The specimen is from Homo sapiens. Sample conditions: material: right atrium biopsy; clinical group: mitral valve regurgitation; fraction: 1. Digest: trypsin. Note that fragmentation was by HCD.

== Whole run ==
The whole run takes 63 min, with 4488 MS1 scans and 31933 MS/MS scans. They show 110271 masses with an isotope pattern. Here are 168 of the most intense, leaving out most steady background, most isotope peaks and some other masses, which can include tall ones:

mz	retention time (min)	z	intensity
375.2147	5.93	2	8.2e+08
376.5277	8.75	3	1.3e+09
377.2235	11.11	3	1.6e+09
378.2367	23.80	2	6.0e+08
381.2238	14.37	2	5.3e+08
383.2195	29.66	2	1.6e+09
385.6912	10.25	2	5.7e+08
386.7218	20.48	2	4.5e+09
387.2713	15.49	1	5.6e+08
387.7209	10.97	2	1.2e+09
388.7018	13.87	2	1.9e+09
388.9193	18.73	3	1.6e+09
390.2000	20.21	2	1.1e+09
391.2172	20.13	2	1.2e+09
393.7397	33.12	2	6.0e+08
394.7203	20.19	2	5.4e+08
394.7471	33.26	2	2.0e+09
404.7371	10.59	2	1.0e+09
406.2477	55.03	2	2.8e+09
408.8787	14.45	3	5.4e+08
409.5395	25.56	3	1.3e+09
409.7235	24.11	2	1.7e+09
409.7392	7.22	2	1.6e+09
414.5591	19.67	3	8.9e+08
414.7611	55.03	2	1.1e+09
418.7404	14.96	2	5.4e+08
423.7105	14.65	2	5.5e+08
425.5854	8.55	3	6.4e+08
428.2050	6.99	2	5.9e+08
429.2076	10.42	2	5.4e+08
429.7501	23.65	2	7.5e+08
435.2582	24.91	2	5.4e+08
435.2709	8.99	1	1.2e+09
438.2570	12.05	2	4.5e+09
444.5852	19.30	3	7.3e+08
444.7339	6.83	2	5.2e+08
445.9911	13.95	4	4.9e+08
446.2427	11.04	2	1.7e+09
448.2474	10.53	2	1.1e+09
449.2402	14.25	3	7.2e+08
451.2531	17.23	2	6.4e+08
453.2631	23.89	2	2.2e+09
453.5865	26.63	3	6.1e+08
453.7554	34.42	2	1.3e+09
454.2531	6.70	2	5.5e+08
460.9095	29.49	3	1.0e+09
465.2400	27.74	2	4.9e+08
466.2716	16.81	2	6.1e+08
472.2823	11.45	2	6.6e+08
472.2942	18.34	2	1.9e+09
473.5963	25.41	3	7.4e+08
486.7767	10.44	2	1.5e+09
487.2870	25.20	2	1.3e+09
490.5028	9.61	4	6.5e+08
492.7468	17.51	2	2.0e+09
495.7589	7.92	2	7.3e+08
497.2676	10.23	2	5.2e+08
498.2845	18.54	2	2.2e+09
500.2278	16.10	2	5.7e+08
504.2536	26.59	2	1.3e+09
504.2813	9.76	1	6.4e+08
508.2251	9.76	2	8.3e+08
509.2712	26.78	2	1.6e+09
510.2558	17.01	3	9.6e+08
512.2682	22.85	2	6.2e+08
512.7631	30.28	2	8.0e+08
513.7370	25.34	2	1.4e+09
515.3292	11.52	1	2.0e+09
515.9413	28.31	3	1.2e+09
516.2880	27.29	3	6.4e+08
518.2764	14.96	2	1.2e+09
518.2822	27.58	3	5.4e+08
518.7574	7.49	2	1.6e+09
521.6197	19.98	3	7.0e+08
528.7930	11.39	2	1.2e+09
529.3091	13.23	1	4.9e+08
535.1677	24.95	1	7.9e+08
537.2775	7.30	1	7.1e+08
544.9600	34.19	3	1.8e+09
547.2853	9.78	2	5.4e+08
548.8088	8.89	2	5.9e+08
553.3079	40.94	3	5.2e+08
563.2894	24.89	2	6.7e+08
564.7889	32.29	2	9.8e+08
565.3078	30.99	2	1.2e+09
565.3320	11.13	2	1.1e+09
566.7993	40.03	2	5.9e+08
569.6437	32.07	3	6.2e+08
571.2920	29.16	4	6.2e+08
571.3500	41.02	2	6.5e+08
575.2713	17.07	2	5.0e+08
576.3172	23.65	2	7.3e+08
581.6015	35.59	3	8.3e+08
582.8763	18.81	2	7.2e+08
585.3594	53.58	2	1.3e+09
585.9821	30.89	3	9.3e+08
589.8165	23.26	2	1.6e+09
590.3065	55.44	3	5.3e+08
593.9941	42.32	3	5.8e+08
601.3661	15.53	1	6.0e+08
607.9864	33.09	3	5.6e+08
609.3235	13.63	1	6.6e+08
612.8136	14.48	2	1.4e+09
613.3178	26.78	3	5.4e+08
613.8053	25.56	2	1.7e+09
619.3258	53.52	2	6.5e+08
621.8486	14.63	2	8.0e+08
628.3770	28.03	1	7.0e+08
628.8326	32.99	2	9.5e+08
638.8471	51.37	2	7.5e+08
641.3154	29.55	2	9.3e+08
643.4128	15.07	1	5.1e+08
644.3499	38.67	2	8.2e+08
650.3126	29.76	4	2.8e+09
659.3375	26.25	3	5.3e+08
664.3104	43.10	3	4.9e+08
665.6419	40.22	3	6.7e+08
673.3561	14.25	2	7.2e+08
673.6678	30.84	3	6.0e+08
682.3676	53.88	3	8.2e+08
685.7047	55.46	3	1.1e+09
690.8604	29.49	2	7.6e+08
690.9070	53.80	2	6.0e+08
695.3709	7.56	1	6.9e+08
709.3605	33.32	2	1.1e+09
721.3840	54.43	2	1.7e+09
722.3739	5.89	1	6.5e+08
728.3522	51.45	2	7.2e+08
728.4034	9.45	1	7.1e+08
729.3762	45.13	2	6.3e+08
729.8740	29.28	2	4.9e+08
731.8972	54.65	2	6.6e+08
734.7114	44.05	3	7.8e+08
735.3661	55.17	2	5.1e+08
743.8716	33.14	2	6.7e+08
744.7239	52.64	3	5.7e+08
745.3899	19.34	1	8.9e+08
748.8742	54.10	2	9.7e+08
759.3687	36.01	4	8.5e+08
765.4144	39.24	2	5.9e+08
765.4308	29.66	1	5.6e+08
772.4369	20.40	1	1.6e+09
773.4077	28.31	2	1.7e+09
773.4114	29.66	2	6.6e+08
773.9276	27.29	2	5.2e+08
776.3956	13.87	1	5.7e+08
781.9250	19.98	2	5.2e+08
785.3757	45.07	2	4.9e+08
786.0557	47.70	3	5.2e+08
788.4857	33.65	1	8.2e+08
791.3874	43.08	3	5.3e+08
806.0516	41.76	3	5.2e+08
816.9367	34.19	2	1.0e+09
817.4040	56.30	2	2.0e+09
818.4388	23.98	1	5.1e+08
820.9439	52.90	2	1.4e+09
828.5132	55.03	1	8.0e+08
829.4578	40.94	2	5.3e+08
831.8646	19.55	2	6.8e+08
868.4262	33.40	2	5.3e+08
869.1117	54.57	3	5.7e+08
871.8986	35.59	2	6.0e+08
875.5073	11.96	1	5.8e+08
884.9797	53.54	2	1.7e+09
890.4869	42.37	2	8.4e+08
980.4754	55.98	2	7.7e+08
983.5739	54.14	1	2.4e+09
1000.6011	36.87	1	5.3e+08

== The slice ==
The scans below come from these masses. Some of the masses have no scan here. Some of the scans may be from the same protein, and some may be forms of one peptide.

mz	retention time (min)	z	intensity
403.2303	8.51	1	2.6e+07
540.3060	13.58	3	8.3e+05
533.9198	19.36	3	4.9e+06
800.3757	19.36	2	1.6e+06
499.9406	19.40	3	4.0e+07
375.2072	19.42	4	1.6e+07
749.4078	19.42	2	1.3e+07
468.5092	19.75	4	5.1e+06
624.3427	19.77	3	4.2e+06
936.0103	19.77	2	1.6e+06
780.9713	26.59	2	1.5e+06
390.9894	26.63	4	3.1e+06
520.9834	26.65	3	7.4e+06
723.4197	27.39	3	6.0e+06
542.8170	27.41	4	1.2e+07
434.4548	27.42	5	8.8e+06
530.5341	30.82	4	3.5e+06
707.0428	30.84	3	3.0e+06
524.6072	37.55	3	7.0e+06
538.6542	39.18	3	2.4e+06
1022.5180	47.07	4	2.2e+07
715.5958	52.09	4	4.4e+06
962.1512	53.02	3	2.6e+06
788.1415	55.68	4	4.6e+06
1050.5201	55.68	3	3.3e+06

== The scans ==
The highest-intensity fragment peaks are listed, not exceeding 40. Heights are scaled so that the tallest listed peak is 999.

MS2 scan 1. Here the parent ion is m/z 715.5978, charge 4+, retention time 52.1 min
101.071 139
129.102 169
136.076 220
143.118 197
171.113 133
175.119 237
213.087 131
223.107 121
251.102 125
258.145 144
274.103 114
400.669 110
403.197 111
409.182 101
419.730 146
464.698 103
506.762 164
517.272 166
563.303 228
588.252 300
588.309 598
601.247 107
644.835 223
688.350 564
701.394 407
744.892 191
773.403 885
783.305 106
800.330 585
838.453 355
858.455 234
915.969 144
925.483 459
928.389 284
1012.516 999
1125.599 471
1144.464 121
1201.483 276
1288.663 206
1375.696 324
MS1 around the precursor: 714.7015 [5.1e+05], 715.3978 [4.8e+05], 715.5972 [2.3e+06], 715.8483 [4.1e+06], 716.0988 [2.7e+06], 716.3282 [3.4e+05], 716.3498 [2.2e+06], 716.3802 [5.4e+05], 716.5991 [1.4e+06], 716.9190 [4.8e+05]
Peak assignments: 175.119 is y1 +R; 517.272 is y4 +NVE; 588.309 is y5 +A; 701.394 is y6 +I; 838.453 is y7 +H; 419.730 is y7(2+); 925.483 is y8 +S; 1012.516 is y9 +S; 506.762 is y9(2+); 1125.599 is y10 +L; 563.303 is y10(2+); 1288.663 is y11 +Y; 644.835 is y11(2+); 1375.696 is y12 +S; 688.350 is y12(2+); 744.892 is y13(2+) +L; 773.403 is y14(2+) +G; 858.455 is y16(2+) +GL; 915.969 is y17(2+) +D; 588.252 is b4; 800.330 is b6 +PD; 400.669 is b6(2+); 928.389 is b7 +Q; 464.698 is b7(2+); 1144.464 is b9 +TD; 1201.483 is b10 +G; 601.247 is b10(2+); 783.305 is b6-NH3; 143.118 is int. GL-CO; 171.113 is int. GL; 213.087 is int. DP; 223.107 is int. SY-CO; 251.102 is int. SY; 258.145 is int. GLS; 274.103 is int. TDG; 101.071 is Q immonium; 136.076 is Y immonium
Top candidate: NW(+15.99)RDPDQTDGLGLSYLSSHIANVER
Conf.: likely, 70%
Other candidates: none found
Source protein: Gelsolin (GSN, P06396), if the peptide is right

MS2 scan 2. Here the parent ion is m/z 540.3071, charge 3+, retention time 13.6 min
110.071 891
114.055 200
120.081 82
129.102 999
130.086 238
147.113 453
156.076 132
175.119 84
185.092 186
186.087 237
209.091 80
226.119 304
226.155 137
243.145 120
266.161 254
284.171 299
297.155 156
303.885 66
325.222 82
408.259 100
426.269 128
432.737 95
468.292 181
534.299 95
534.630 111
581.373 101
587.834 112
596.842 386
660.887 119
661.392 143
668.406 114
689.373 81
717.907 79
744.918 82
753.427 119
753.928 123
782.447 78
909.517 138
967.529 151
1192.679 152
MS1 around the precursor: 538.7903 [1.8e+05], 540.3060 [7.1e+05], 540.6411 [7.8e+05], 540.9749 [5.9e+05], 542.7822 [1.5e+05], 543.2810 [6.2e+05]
Peak assignments: 147.113 is y1 +K; 284.171 is y2 +H; 468.292 is y4 +AL; 581.373 is y5 +L; 668.406 is y6 +S; 782.447 is y7 +N; 967.529 is y9 +GQ; 1192.679 is y11 +PK; 596.842 is y11(2+); 660.887 is y12(2+) +K; 717.907 is y13(2+) +N; 753.427 is y14(2+) +A; 114.055 is b1 +(+42.01)-A; 185.092 is b2 +A; 129.102 is y1-H2O; 130.086 is y1-NH3; 266.161 is y2-H2O; 587.834 is y11-H2O(2+); 744.918 is y14-NH3(2+); 534.299 is precursor-H2O(3+); 534.630 is precursor-NH3(3+); 186.087 is int. AN; 226.155 is int. KP; 243.145 is int. NK; 110.071 is H immonium; 661.392 is y12(2+) M+1; 753.928 is y14(2+) M+1
Top candidate: (+42.01)-AANKPKGQNSLALHK
Conf.: confident, 99%
Other candidates: none found
Source protein: Ras-related protein Ral-A (RALA, P11233)

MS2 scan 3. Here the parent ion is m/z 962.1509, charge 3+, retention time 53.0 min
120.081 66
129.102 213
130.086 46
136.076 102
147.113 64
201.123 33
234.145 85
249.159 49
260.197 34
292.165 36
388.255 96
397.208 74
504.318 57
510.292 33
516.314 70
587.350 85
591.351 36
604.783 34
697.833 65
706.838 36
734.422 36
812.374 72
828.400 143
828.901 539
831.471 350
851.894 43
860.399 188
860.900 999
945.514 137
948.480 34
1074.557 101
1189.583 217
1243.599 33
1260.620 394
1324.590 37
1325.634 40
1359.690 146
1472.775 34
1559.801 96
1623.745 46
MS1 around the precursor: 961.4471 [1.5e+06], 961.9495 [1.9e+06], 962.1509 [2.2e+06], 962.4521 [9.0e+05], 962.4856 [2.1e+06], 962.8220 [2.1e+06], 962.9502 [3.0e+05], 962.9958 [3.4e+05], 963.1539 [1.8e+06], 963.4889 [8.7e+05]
Peak assignments: 147.113 is y1 +K; 260.197 is y2 +L; 388.255 is y4 +GA; 516.314 is y5 +Q; 587.350 is y6 +A; 734.422 is y7 +F; 831.471 is y8 +P; 945.514 is y9 +N; 1074.557 is y10 +E; 1189.583 is y11 +D; 1260.620 is y12 +A; 1359.690 is y13 +V; 1472.775 is y14 +L; 1559.801 is y15 +S; 504.318 is b4; 591.351 is b5 +S; 1325.634 is b13; 706.838 is b14(2+) +S; 129.102 is y1-H2O; 130.086 is y1-NH3; 1243.599 is y12-NH3; 604.783 is b12-H2O(2+); 697.833 is b14-H2O(2+); 249.159 is a2; 201.123 is int. SL; 292.165 is int. YK; 120.081 is F immonium; 136.076 is Y immonium
Top candidate: LYKVSN(+0.98)GAGTM(+15.99)SVSLVADENPFAQGALK
Conf.: probable, 85%
Other candidates: none found
Source protein: Gelsolin (GSN, P06396)

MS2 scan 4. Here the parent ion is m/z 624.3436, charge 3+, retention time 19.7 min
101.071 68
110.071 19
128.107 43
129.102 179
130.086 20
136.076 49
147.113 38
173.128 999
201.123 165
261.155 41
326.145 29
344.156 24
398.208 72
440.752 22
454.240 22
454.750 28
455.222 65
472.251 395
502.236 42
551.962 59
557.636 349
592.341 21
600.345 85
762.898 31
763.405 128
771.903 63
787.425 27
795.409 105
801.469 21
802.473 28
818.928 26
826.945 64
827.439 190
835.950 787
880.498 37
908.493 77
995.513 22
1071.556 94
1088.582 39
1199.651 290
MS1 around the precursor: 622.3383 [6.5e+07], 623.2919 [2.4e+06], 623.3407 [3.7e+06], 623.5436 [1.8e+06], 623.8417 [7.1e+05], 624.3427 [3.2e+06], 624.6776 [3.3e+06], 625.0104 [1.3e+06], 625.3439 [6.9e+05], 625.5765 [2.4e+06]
Peak assignments: 147.113 is y1 +K; 261.155 is y2 +N; 472.251 is y4 +PN; 600.345 is y5 +K; 763.405 is y6 +Y; 787.425 is y13(2+); 835.950 is y14(2+) +P; 557.636 is y14(3+); 201.123 is b2 +TV; 129.102 is y1-H2O; 130.086 is y1-NH3; 454.240 is y4-H2O; 455.222 is y4-NH3; 826.945 is y14-H2O(2+); 827.439 is y14-NH3(2+); 173.128 is a2; 326.145 is int. PNN; 101.071 is Q immonium; 136.076 is Y immonium
Top candidate: TVPIREQGNIYKPNNK
Conf.: confident, 99%
Other candidates: none found
Source protein: Caveolin-1 (CAV1, Q03135)

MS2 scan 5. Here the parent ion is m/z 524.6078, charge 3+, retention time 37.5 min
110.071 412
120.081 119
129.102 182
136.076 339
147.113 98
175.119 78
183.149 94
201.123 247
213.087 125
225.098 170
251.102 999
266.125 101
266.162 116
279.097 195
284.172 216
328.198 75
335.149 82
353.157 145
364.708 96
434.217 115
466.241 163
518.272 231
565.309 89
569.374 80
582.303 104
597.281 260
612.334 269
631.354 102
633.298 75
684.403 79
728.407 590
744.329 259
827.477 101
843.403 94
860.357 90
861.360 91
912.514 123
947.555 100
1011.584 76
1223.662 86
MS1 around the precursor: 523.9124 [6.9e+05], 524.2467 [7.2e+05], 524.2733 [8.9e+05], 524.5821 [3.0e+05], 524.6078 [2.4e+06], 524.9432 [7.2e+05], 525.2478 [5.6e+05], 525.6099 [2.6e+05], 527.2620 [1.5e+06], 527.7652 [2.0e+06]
Peak assignments: nothing assigned
Top candidate: no confident match

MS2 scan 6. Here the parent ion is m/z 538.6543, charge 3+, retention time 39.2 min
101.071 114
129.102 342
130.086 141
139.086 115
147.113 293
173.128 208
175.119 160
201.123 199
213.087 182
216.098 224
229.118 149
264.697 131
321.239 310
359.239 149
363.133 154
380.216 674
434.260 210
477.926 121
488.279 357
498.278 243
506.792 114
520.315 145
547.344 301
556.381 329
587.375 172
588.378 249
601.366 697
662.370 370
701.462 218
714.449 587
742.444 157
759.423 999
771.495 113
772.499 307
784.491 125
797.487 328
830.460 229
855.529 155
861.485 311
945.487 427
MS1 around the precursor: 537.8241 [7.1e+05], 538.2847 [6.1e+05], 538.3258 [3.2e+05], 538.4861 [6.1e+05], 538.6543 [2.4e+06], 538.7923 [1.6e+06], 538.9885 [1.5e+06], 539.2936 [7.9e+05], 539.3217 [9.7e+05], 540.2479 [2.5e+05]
Peak assignments: 147.113 is y1 +K; 434.260 is y4 +SSL; 547.344 is y5 +I; 662.370 is y6 +D; 759.423 is y7 +P; 380.216 is y7(2+); 830.460 is y8 +A; 945.487 is y9 +D; 129.102 is b2(2+) +KK; 556.381 is b5 +VSI; 784.491 is b7 +ID; 855.529 is b8 +A; 130.086 is y1-NH3; 173.128 is int. SI-CO; 201.123 is int. SI; 213.087 is int. PD; 229.118 is int. ID
Top candidate: KKVSIIDAPDISSLK
Conf.: confident, 99%
Other candidates: none found
Source protein: GTPase IMAP family member 8 (GIMAP8, Q8ND71)
Probable second peptide in the scan: TNM(+15.99)LLELAR, 2+, precursor 538.79. Ions: 175.119 is y1; 216.098 is b2; 359.239 is y3; 363.133 is b3; 488.279 is y4; 601.366 is y5; 714.449 is y6; 861.485 is y7

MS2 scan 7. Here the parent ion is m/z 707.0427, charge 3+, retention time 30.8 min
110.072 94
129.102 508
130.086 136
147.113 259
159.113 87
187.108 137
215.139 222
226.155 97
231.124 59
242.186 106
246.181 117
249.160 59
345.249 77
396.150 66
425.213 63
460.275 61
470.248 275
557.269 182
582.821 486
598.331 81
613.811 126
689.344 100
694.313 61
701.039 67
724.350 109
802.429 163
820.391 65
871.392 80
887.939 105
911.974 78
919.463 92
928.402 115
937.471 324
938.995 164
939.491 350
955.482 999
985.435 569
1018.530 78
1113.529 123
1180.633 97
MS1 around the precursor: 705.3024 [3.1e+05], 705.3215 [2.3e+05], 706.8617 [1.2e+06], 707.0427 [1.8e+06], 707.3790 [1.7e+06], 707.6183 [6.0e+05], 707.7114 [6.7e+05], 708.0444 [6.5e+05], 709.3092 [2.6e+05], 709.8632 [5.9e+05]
Peak assignments: 147.113 is y1 +K; 246.181 is y2 +V; 345.249 is y3 +V; 460.275 is y4 +D; 689.344 is y6 +ND; 802.429 is y7 +L; 939.491 is y8 +H; 470.248 is y8(2+); 582.821 is y10(2+) +PK; 938.995 is y16(2+); 955.482 is b8; 1180.633 is b10 +PK; 887.939 is b15(2+); 937.471 is b16(2+) +V; 129.102 is y1-H2O; 130.086 is y1-NH3; 215.139 is a2; 701.039 is precursor-H2O(3+); 226.155 is int. PK; 110.072 is H immonium
Top candidate: EIDLVNRDPKHLNDDVVK
Conf.: confident, 99%
Other candidates: none found
Source protein: Caveolin-1 (CAV1, Q03135)

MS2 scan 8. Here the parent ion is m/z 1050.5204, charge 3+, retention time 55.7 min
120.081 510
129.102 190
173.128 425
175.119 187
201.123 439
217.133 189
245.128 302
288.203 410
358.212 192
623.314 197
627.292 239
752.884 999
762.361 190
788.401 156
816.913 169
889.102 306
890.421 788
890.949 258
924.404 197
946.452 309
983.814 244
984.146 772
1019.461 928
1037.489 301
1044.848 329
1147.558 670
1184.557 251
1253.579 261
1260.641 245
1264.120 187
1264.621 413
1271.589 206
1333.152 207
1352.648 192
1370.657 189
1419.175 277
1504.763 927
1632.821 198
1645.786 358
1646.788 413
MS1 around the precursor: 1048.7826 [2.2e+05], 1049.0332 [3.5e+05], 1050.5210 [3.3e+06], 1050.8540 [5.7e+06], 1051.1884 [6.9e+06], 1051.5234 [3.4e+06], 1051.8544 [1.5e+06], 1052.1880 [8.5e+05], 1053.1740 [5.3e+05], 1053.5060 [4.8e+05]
Peak assignments: 175.119 is y1 +R; 288.203 is y2 +I; 762.361 is y6; 890.421 is y8 +GA; 1019.461 is y9 +E; 1147.558 is y10 +K; 1260.641 is y11 +L; 1504.763 is y13 +PF; 752.884 is y13(2+); 788.401 is y14(2+) +A; 1632.821 is y15 +G; 816.913 is y15(2+); 1264.120 is y23(2+); 983.814 is y27(3+); 201.123 is b2 +TV; 623.314 is b6; 924.404 is b9 +GDE; 1037.489 is b10 +L; 1184.557 is b11 +F; 1271.589 is b12 +S; 1370.657 is b13 +V; 1645.786 is b16 +FGA; 1253.579 is b12-H2O; 627.292 is b12-H2O(2+); 1352.648 is b13-H2O; 173.128 is a2; 1044.848 is precursor-NH3(3+); 217.133 is int. PF-CO; 245.128 is int. PF; 358.212 is int. PFL; 120.081 is F immonium; 984.146 is y27(3+) M+1; 1264.621 is y23(2+) M+1; 1646.788 is b16 M+1
Top candidate: TVIGDHGDELFSVFGAPFLKEGASEEEIR
Conf.: confident, 99%
Other candidates: none found
Source protein: Liver carboxylesterase 1 (CES1, P23141)

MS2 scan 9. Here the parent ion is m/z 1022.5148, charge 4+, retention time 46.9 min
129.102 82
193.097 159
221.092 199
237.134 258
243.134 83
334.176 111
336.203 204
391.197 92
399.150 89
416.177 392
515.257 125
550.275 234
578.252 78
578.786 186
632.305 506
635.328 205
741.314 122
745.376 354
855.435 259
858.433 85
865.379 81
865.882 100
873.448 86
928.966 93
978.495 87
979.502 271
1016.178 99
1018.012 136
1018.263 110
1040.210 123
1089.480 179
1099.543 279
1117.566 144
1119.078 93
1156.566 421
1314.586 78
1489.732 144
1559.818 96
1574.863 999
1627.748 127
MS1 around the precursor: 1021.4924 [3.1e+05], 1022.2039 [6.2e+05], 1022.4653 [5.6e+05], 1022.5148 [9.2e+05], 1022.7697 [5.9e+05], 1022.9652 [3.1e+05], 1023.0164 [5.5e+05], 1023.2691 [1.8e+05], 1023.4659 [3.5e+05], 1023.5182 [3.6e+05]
Peak assignments: 1119.078 is y22(2+); 1559.818 is y30(2+); 1040.210 is y30(3+); 237.134 is b2 +VH; 336.203 is b3 +V; 129.102 is y1-H2O; 1018.012 is precursor-NH3(4+); 1018.263 is precursor-NH3(4+) M+1
Top candidate: VHVSEEGTEPEAMLQVLGPKPALPAGTEDTAKEDAANRK with an M+1 precursor
Conf.: possible, 50%
Other candidates: none found
Source protein: Gelsolin (GSN, P06396), if the peptide is right

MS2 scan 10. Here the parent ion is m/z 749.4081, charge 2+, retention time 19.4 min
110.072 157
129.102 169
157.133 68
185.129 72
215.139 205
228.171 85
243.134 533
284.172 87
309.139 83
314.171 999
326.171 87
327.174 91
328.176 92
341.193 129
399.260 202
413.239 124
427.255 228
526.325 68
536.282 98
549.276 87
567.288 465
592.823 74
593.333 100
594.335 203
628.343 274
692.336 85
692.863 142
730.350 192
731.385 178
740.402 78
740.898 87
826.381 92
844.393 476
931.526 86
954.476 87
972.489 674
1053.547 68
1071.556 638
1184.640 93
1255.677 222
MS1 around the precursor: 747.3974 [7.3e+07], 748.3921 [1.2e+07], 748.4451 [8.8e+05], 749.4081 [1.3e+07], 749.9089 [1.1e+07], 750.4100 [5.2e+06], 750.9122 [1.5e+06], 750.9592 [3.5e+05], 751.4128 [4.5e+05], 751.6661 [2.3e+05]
Peak assignments: 284.172 is y2 +HK; 341.193 is y3 +G; 567.288 is y5 +PE; 730.350 is y6 +Y; 844.393 is y7 +N; 972.489 is y8 +K; 1071.556 is y9 +V; 536.282 is y9(2+); 1184.640 is y10 +I; 592.823 is y10(2+); 1255.677 is y11 +A; 628.343 is y11(2+); 692.863 is y12(2+) +E; 243.134 is b2 +IE; 314.171 is b3 +A; 427.255 is b4 +I; 526.325 is b5 +V; 931.526 is b8 +KNY; 129.102 is y1-H2O; 549.276 is y5-H2O; 826.381 is y7-H2O; 954.476 is y8-H2O; 1053.547 is y9-H2O; 215.139 is a2; 399.260 is a4; 740.402 is precursor-H2O(2+); 740.898 is precursor-NH3(2+); 157.133 is int. AI-CO; 185.129 is int. AI; 228.171 is int. VK; 413.239 is int. EAIV; 110.072 is H immonium
Top candidate: IEAIVKNYPEGHK
Conf.: confident, 99%
Other candidates: none found
Source protein: NADH dehydrogenase [ubiquinone] flavoprotein 2, mitochondrial (NDUFV2, P19404)

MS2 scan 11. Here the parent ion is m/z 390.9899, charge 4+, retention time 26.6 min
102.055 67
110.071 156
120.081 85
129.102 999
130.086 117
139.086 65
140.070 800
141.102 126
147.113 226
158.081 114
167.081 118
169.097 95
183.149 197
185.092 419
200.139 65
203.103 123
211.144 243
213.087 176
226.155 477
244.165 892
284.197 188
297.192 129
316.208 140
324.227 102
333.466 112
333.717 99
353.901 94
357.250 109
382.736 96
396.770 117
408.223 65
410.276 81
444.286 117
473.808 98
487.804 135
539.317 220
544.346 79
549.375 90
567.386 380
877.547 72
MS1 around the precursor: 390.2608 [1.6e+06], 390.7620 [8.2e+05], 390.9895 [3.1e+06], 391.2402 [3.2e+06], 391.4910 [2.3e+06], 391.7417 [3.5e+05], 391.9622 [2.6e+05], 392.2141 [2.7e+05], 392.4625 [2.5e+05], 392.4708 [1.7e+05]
Peak assignments: 147.113 is y1 +K; 244.165 is y2 +P; 357.250 is y3 +I; 567.386 is y5 +PI; 284.197 is y5(2+); 396.770 is y7(2+) +PK; 444.286 is y12(3+); 333.466 is y12(4+); 129.102 is y1-H2O; 130.086 is y1-NH3; 226.155 is y2-H2O; 213.087 is b2-H2O; 102.055 is a1; 203.103 is a2; 297.192 is int. PAK; 324.227 is int. PII; 410.276 is int. PAKL; 539.317 is int. PAKLE; 549.375 is int. PKPII; 333.717 is y12(4+) M+1
Top candidate: ETPAKLEPKPIIPK
Conf.: probable, 90%
Other candidates: none found
Source protein: Junctophilin-2 (JPH2, Q9BR39)

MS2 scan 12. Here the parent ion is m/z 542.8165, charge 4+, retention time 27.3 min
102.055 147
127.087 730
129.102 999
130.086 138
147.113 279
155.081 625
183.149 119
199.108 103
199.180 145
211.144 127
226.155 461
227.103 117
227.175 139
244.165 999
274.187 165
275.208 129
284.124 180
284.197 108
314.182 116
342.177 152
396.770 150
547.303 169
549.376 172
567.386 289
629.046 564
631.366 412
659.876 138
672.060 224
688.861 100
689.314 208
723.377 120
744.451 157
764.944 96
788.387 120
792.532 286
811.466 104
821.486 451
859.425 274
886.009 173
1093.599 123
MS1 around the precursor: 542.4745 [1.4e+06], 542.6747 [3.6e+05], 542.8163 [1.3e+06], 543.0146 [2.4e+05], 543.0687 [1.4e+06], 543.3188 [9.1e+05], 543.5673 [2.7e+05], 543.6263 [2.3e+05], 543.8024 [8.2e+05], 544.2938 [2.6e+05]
Compared with scan 11, this peptide measures about 607.31 Da heavier. Shared peaks include scan 11's y1, y2, y5, y5(2+) and y7(2+).
Peak assignments: 147.113 is y1 +K; 244.165 is y2 +P; 567.386 is y5 +PII; 284.197 is y5(2+); 792.532 is y7 +PK; 396.770 is y7(2+); 629.046 is y17(3+); 672.060 is y18(3+) +E; 155.081 is b2 +GP; 284.124 is b3 +E; 688.861 is b13(2+); 129.102 is y1-H2O; 130.086 is y1-NH3; 226.155 is y2-H2O; 127.087 is a2; 183.149 is int. PI-CO; 199.108 is int. TP; 199.180 is int. II-CO; 211.144 is int. PI; 227.103 is int. PE; 227.175 is int. II; 549.376 is int. PKPII; 102.055 is E immonium
Top candidate: GPEPARETPAKLEPKPIIPK
Conf.: probable, 90%
Other candidates: none found
Source protein: Junctophilin-2 (JPH2, Q9BR39)

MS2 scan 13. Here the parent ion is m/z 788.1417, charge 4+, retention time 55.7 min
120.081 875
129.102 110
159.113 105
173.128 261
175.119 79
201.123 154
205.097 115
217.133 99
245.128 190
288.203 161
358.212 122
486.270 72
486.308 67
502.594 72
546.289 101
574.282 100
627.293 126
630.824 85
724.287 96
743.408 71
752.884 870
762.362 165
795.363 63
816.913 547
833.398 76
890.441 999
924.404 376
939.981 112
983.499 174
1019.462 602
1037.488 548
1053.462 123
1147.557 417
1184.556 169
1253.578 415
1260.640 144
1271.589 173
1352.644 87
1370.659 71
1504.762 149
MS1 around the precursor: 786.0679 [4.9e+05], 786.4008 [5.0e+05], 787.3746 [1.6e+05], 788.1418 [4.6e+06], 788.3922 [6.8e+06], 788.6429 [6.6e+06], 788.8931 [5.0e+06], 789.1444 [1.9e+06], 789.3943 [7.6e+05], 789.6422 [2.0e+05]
The same neutral mass as scan 8, at another charge and at about the same time. The peaks in common include that scan's y2, y6, y9, y10, y11, y13, y13(2+) and y15(2+).
Peak assignments: 175.119 is y1 +R; 288.203 is y2 +I; 546.289 is y4 +EE; 762.362 is y6 +SE; 833.398 is y7 +A; 1019.462 is y9 +EG; 1147.557 is y10 +K; 574.282 is y10(2+); 1260.640 is y11 +L; 630.824 is y11(2+); 1504.762 is y13 +PF; 752.884 is y13(2+); 816.913 is y15(2+) +GA; 890.441 is y16(2+) +F; 939.981 is y17(2+) +V; 983.499 is y18(2+) +S; 201.123 is b2 +TV; 795.363 is b8; 924.404 is b9 +E; 1037.488 is b10 +L; 1184.556 is b11 +F; 1271.589 is b12 +S; 1370.659 is b13 +V; 1253.578 is b12-H2O; 627.293 is b12-H2O(2+); 1352.644 is b13-H2O; 173.128 is a2; 205.097 is int. FG; 217.133 is int. PF-CO; 245.128 is int. PF; 358.212 is int. PFL; 486.308 is int. PFLK; 120.081 is F immonium
Top candidate: TVIGDHGDELFSVFGAPFLKEGASEEEIR
Conf.: confident, 99%
Other candidates: none found
Source protein: Liver carboxylesterase 1 (CES1, P23141)

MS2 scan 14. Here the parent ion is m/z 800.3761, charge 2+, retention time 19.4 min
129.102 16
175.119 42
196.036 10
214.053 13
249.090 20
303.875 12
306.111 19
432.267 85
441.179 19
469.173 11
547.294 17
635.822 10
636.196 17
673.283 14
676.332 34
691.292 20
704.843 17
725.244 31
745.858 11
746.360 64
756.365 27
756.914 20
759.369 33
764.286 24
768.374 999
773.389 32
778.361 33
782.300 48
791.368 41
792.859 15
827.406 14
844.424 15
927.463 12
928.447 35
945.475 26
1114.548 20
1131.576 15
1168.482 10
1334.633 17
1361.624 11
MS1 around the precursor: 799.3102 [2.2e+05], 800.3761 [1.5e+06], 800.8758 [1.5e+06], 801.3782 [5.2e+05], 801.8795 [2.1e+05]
Peak assignments: 175.119 is y1 +R; 432.267 is y3 +TR; 547.294 is y4 +D; 676.332 is y5 +E; 773.389 is y6 +P; 844.424 is y7 +A; 945.475 is y8 +T; 1131.576 is y10 +SV; 249.090 is b2 +TM(+15.99); 306.111 is b3 +G; 469.173 is b4 +Y; 1168.482 is b11; 756.365 is y6-NH3; 827.406 is y7-NH3; 927.463 is y8-H2O; 928.447 is y8-NH3; 1114.548 is y10-NH3; 1334.633 is y12-NH3; 1361.624 is b13-CH4SO; 441.179 is a4; 768.374 is precursor-CH4SO(2+); 791.368 is precursor-H2O(2+)
Top candidate: TM(+15.99)GYSVTAPEDTRR
Conf.: confident, 99%
Other candidates: none found
Source protein: Phosphomannomutase 2 (PMM2, O15305)

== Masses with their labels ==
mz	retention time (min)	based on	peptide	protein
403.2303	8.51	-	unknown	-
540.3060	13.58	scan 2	(+42.01)-AANKPKGQNSLALHK	RALA
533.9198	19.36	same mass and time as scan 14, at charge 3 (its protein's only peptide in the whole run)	TM(+15.99)GYSVTAPEDTRR	PMM2 (rests on one peptide)
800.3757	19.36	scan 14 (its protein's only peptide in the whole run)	TM(+15.99)GYSVTAPEDTRR	PMM2 (rests on one peptide)
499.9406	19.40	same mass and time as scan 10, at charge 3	IEAIVKNYPEGHK	NDUFV2
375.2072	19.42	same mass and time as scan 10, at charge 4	IEAIVKNYPEGHK	NDUFV2
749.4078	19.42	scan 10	IEAIVKNYPEGHK	NDUFV2
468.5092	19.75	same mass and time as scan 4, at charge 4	TVPIREQGNIYKPNNK	CAV1
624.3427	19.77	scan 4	TVPIREQGNIYKPNNK	CAV1
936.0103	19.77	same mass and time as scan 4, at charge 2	TVPIREQGNIYKPNNK	CAV1
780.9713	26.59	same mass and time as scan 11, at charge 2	ETPAKLEPKPIIPK	JPH2
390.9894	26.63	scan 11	ETPAKLEPKPIIPK	JPH2
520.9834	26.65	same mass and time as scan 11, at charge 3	ETPAKLEPKPIIPK	JPH2
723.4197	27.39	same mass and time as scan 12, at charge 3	GPEPARETPAKLEPKPIIPK	JPH2
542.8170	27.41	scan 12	GPEPARETPAKLEPKPIIPK	JPH2
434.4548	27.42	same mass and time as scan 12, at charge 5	GPEPARETPAKLEPKPIIPK	JPH2
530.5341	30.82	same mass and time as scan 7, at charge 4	EIDLVNRDPKHLNDDVVK	CAV1
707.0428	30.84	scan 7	EIDLVNRDPKHLNDDVVK	CAV1
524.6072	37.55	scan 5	unknown	-
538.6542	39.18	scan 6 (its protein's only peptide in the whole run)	KKVSIIDAPDISSLK	GIMAP8 (rests on one peptide)
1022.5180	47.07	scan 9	VHVSEEGTEPEAMLQVLGPKPALPAGTEDTAKEDAANRK with an M+1 precursor (only a guess)	GSN, if the peptide is right
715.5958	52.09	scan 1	NW(+15.99)RDPDQTDGLGLSYLSSHIANVER (uncertain)	GSN, if the peptide is right
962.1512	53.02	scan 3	LYKVSN(+0.98)GAGTM(+15.99)SVSLVADENPFAQGALK	GSN
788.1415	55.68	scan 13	TVIGDHGDELFSVFGAPFLKEGASEEEIR	CES1
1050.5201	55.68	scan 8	TVIGDHGDELFSVFGAPFLKEGASEEEIR	CES1

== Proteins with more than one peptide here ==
- Scans 4 and 7: 2 peptides of Caveolin-1 (CAV1, Q03135). These scans cover residues 15-30 and 48-65 of its 178 residues.
- Scans 11 and 12: 2 peptides of Junctophilin-2 (JPH2, Q9BR39). These scans cover residues 611-630 of its 696 residues.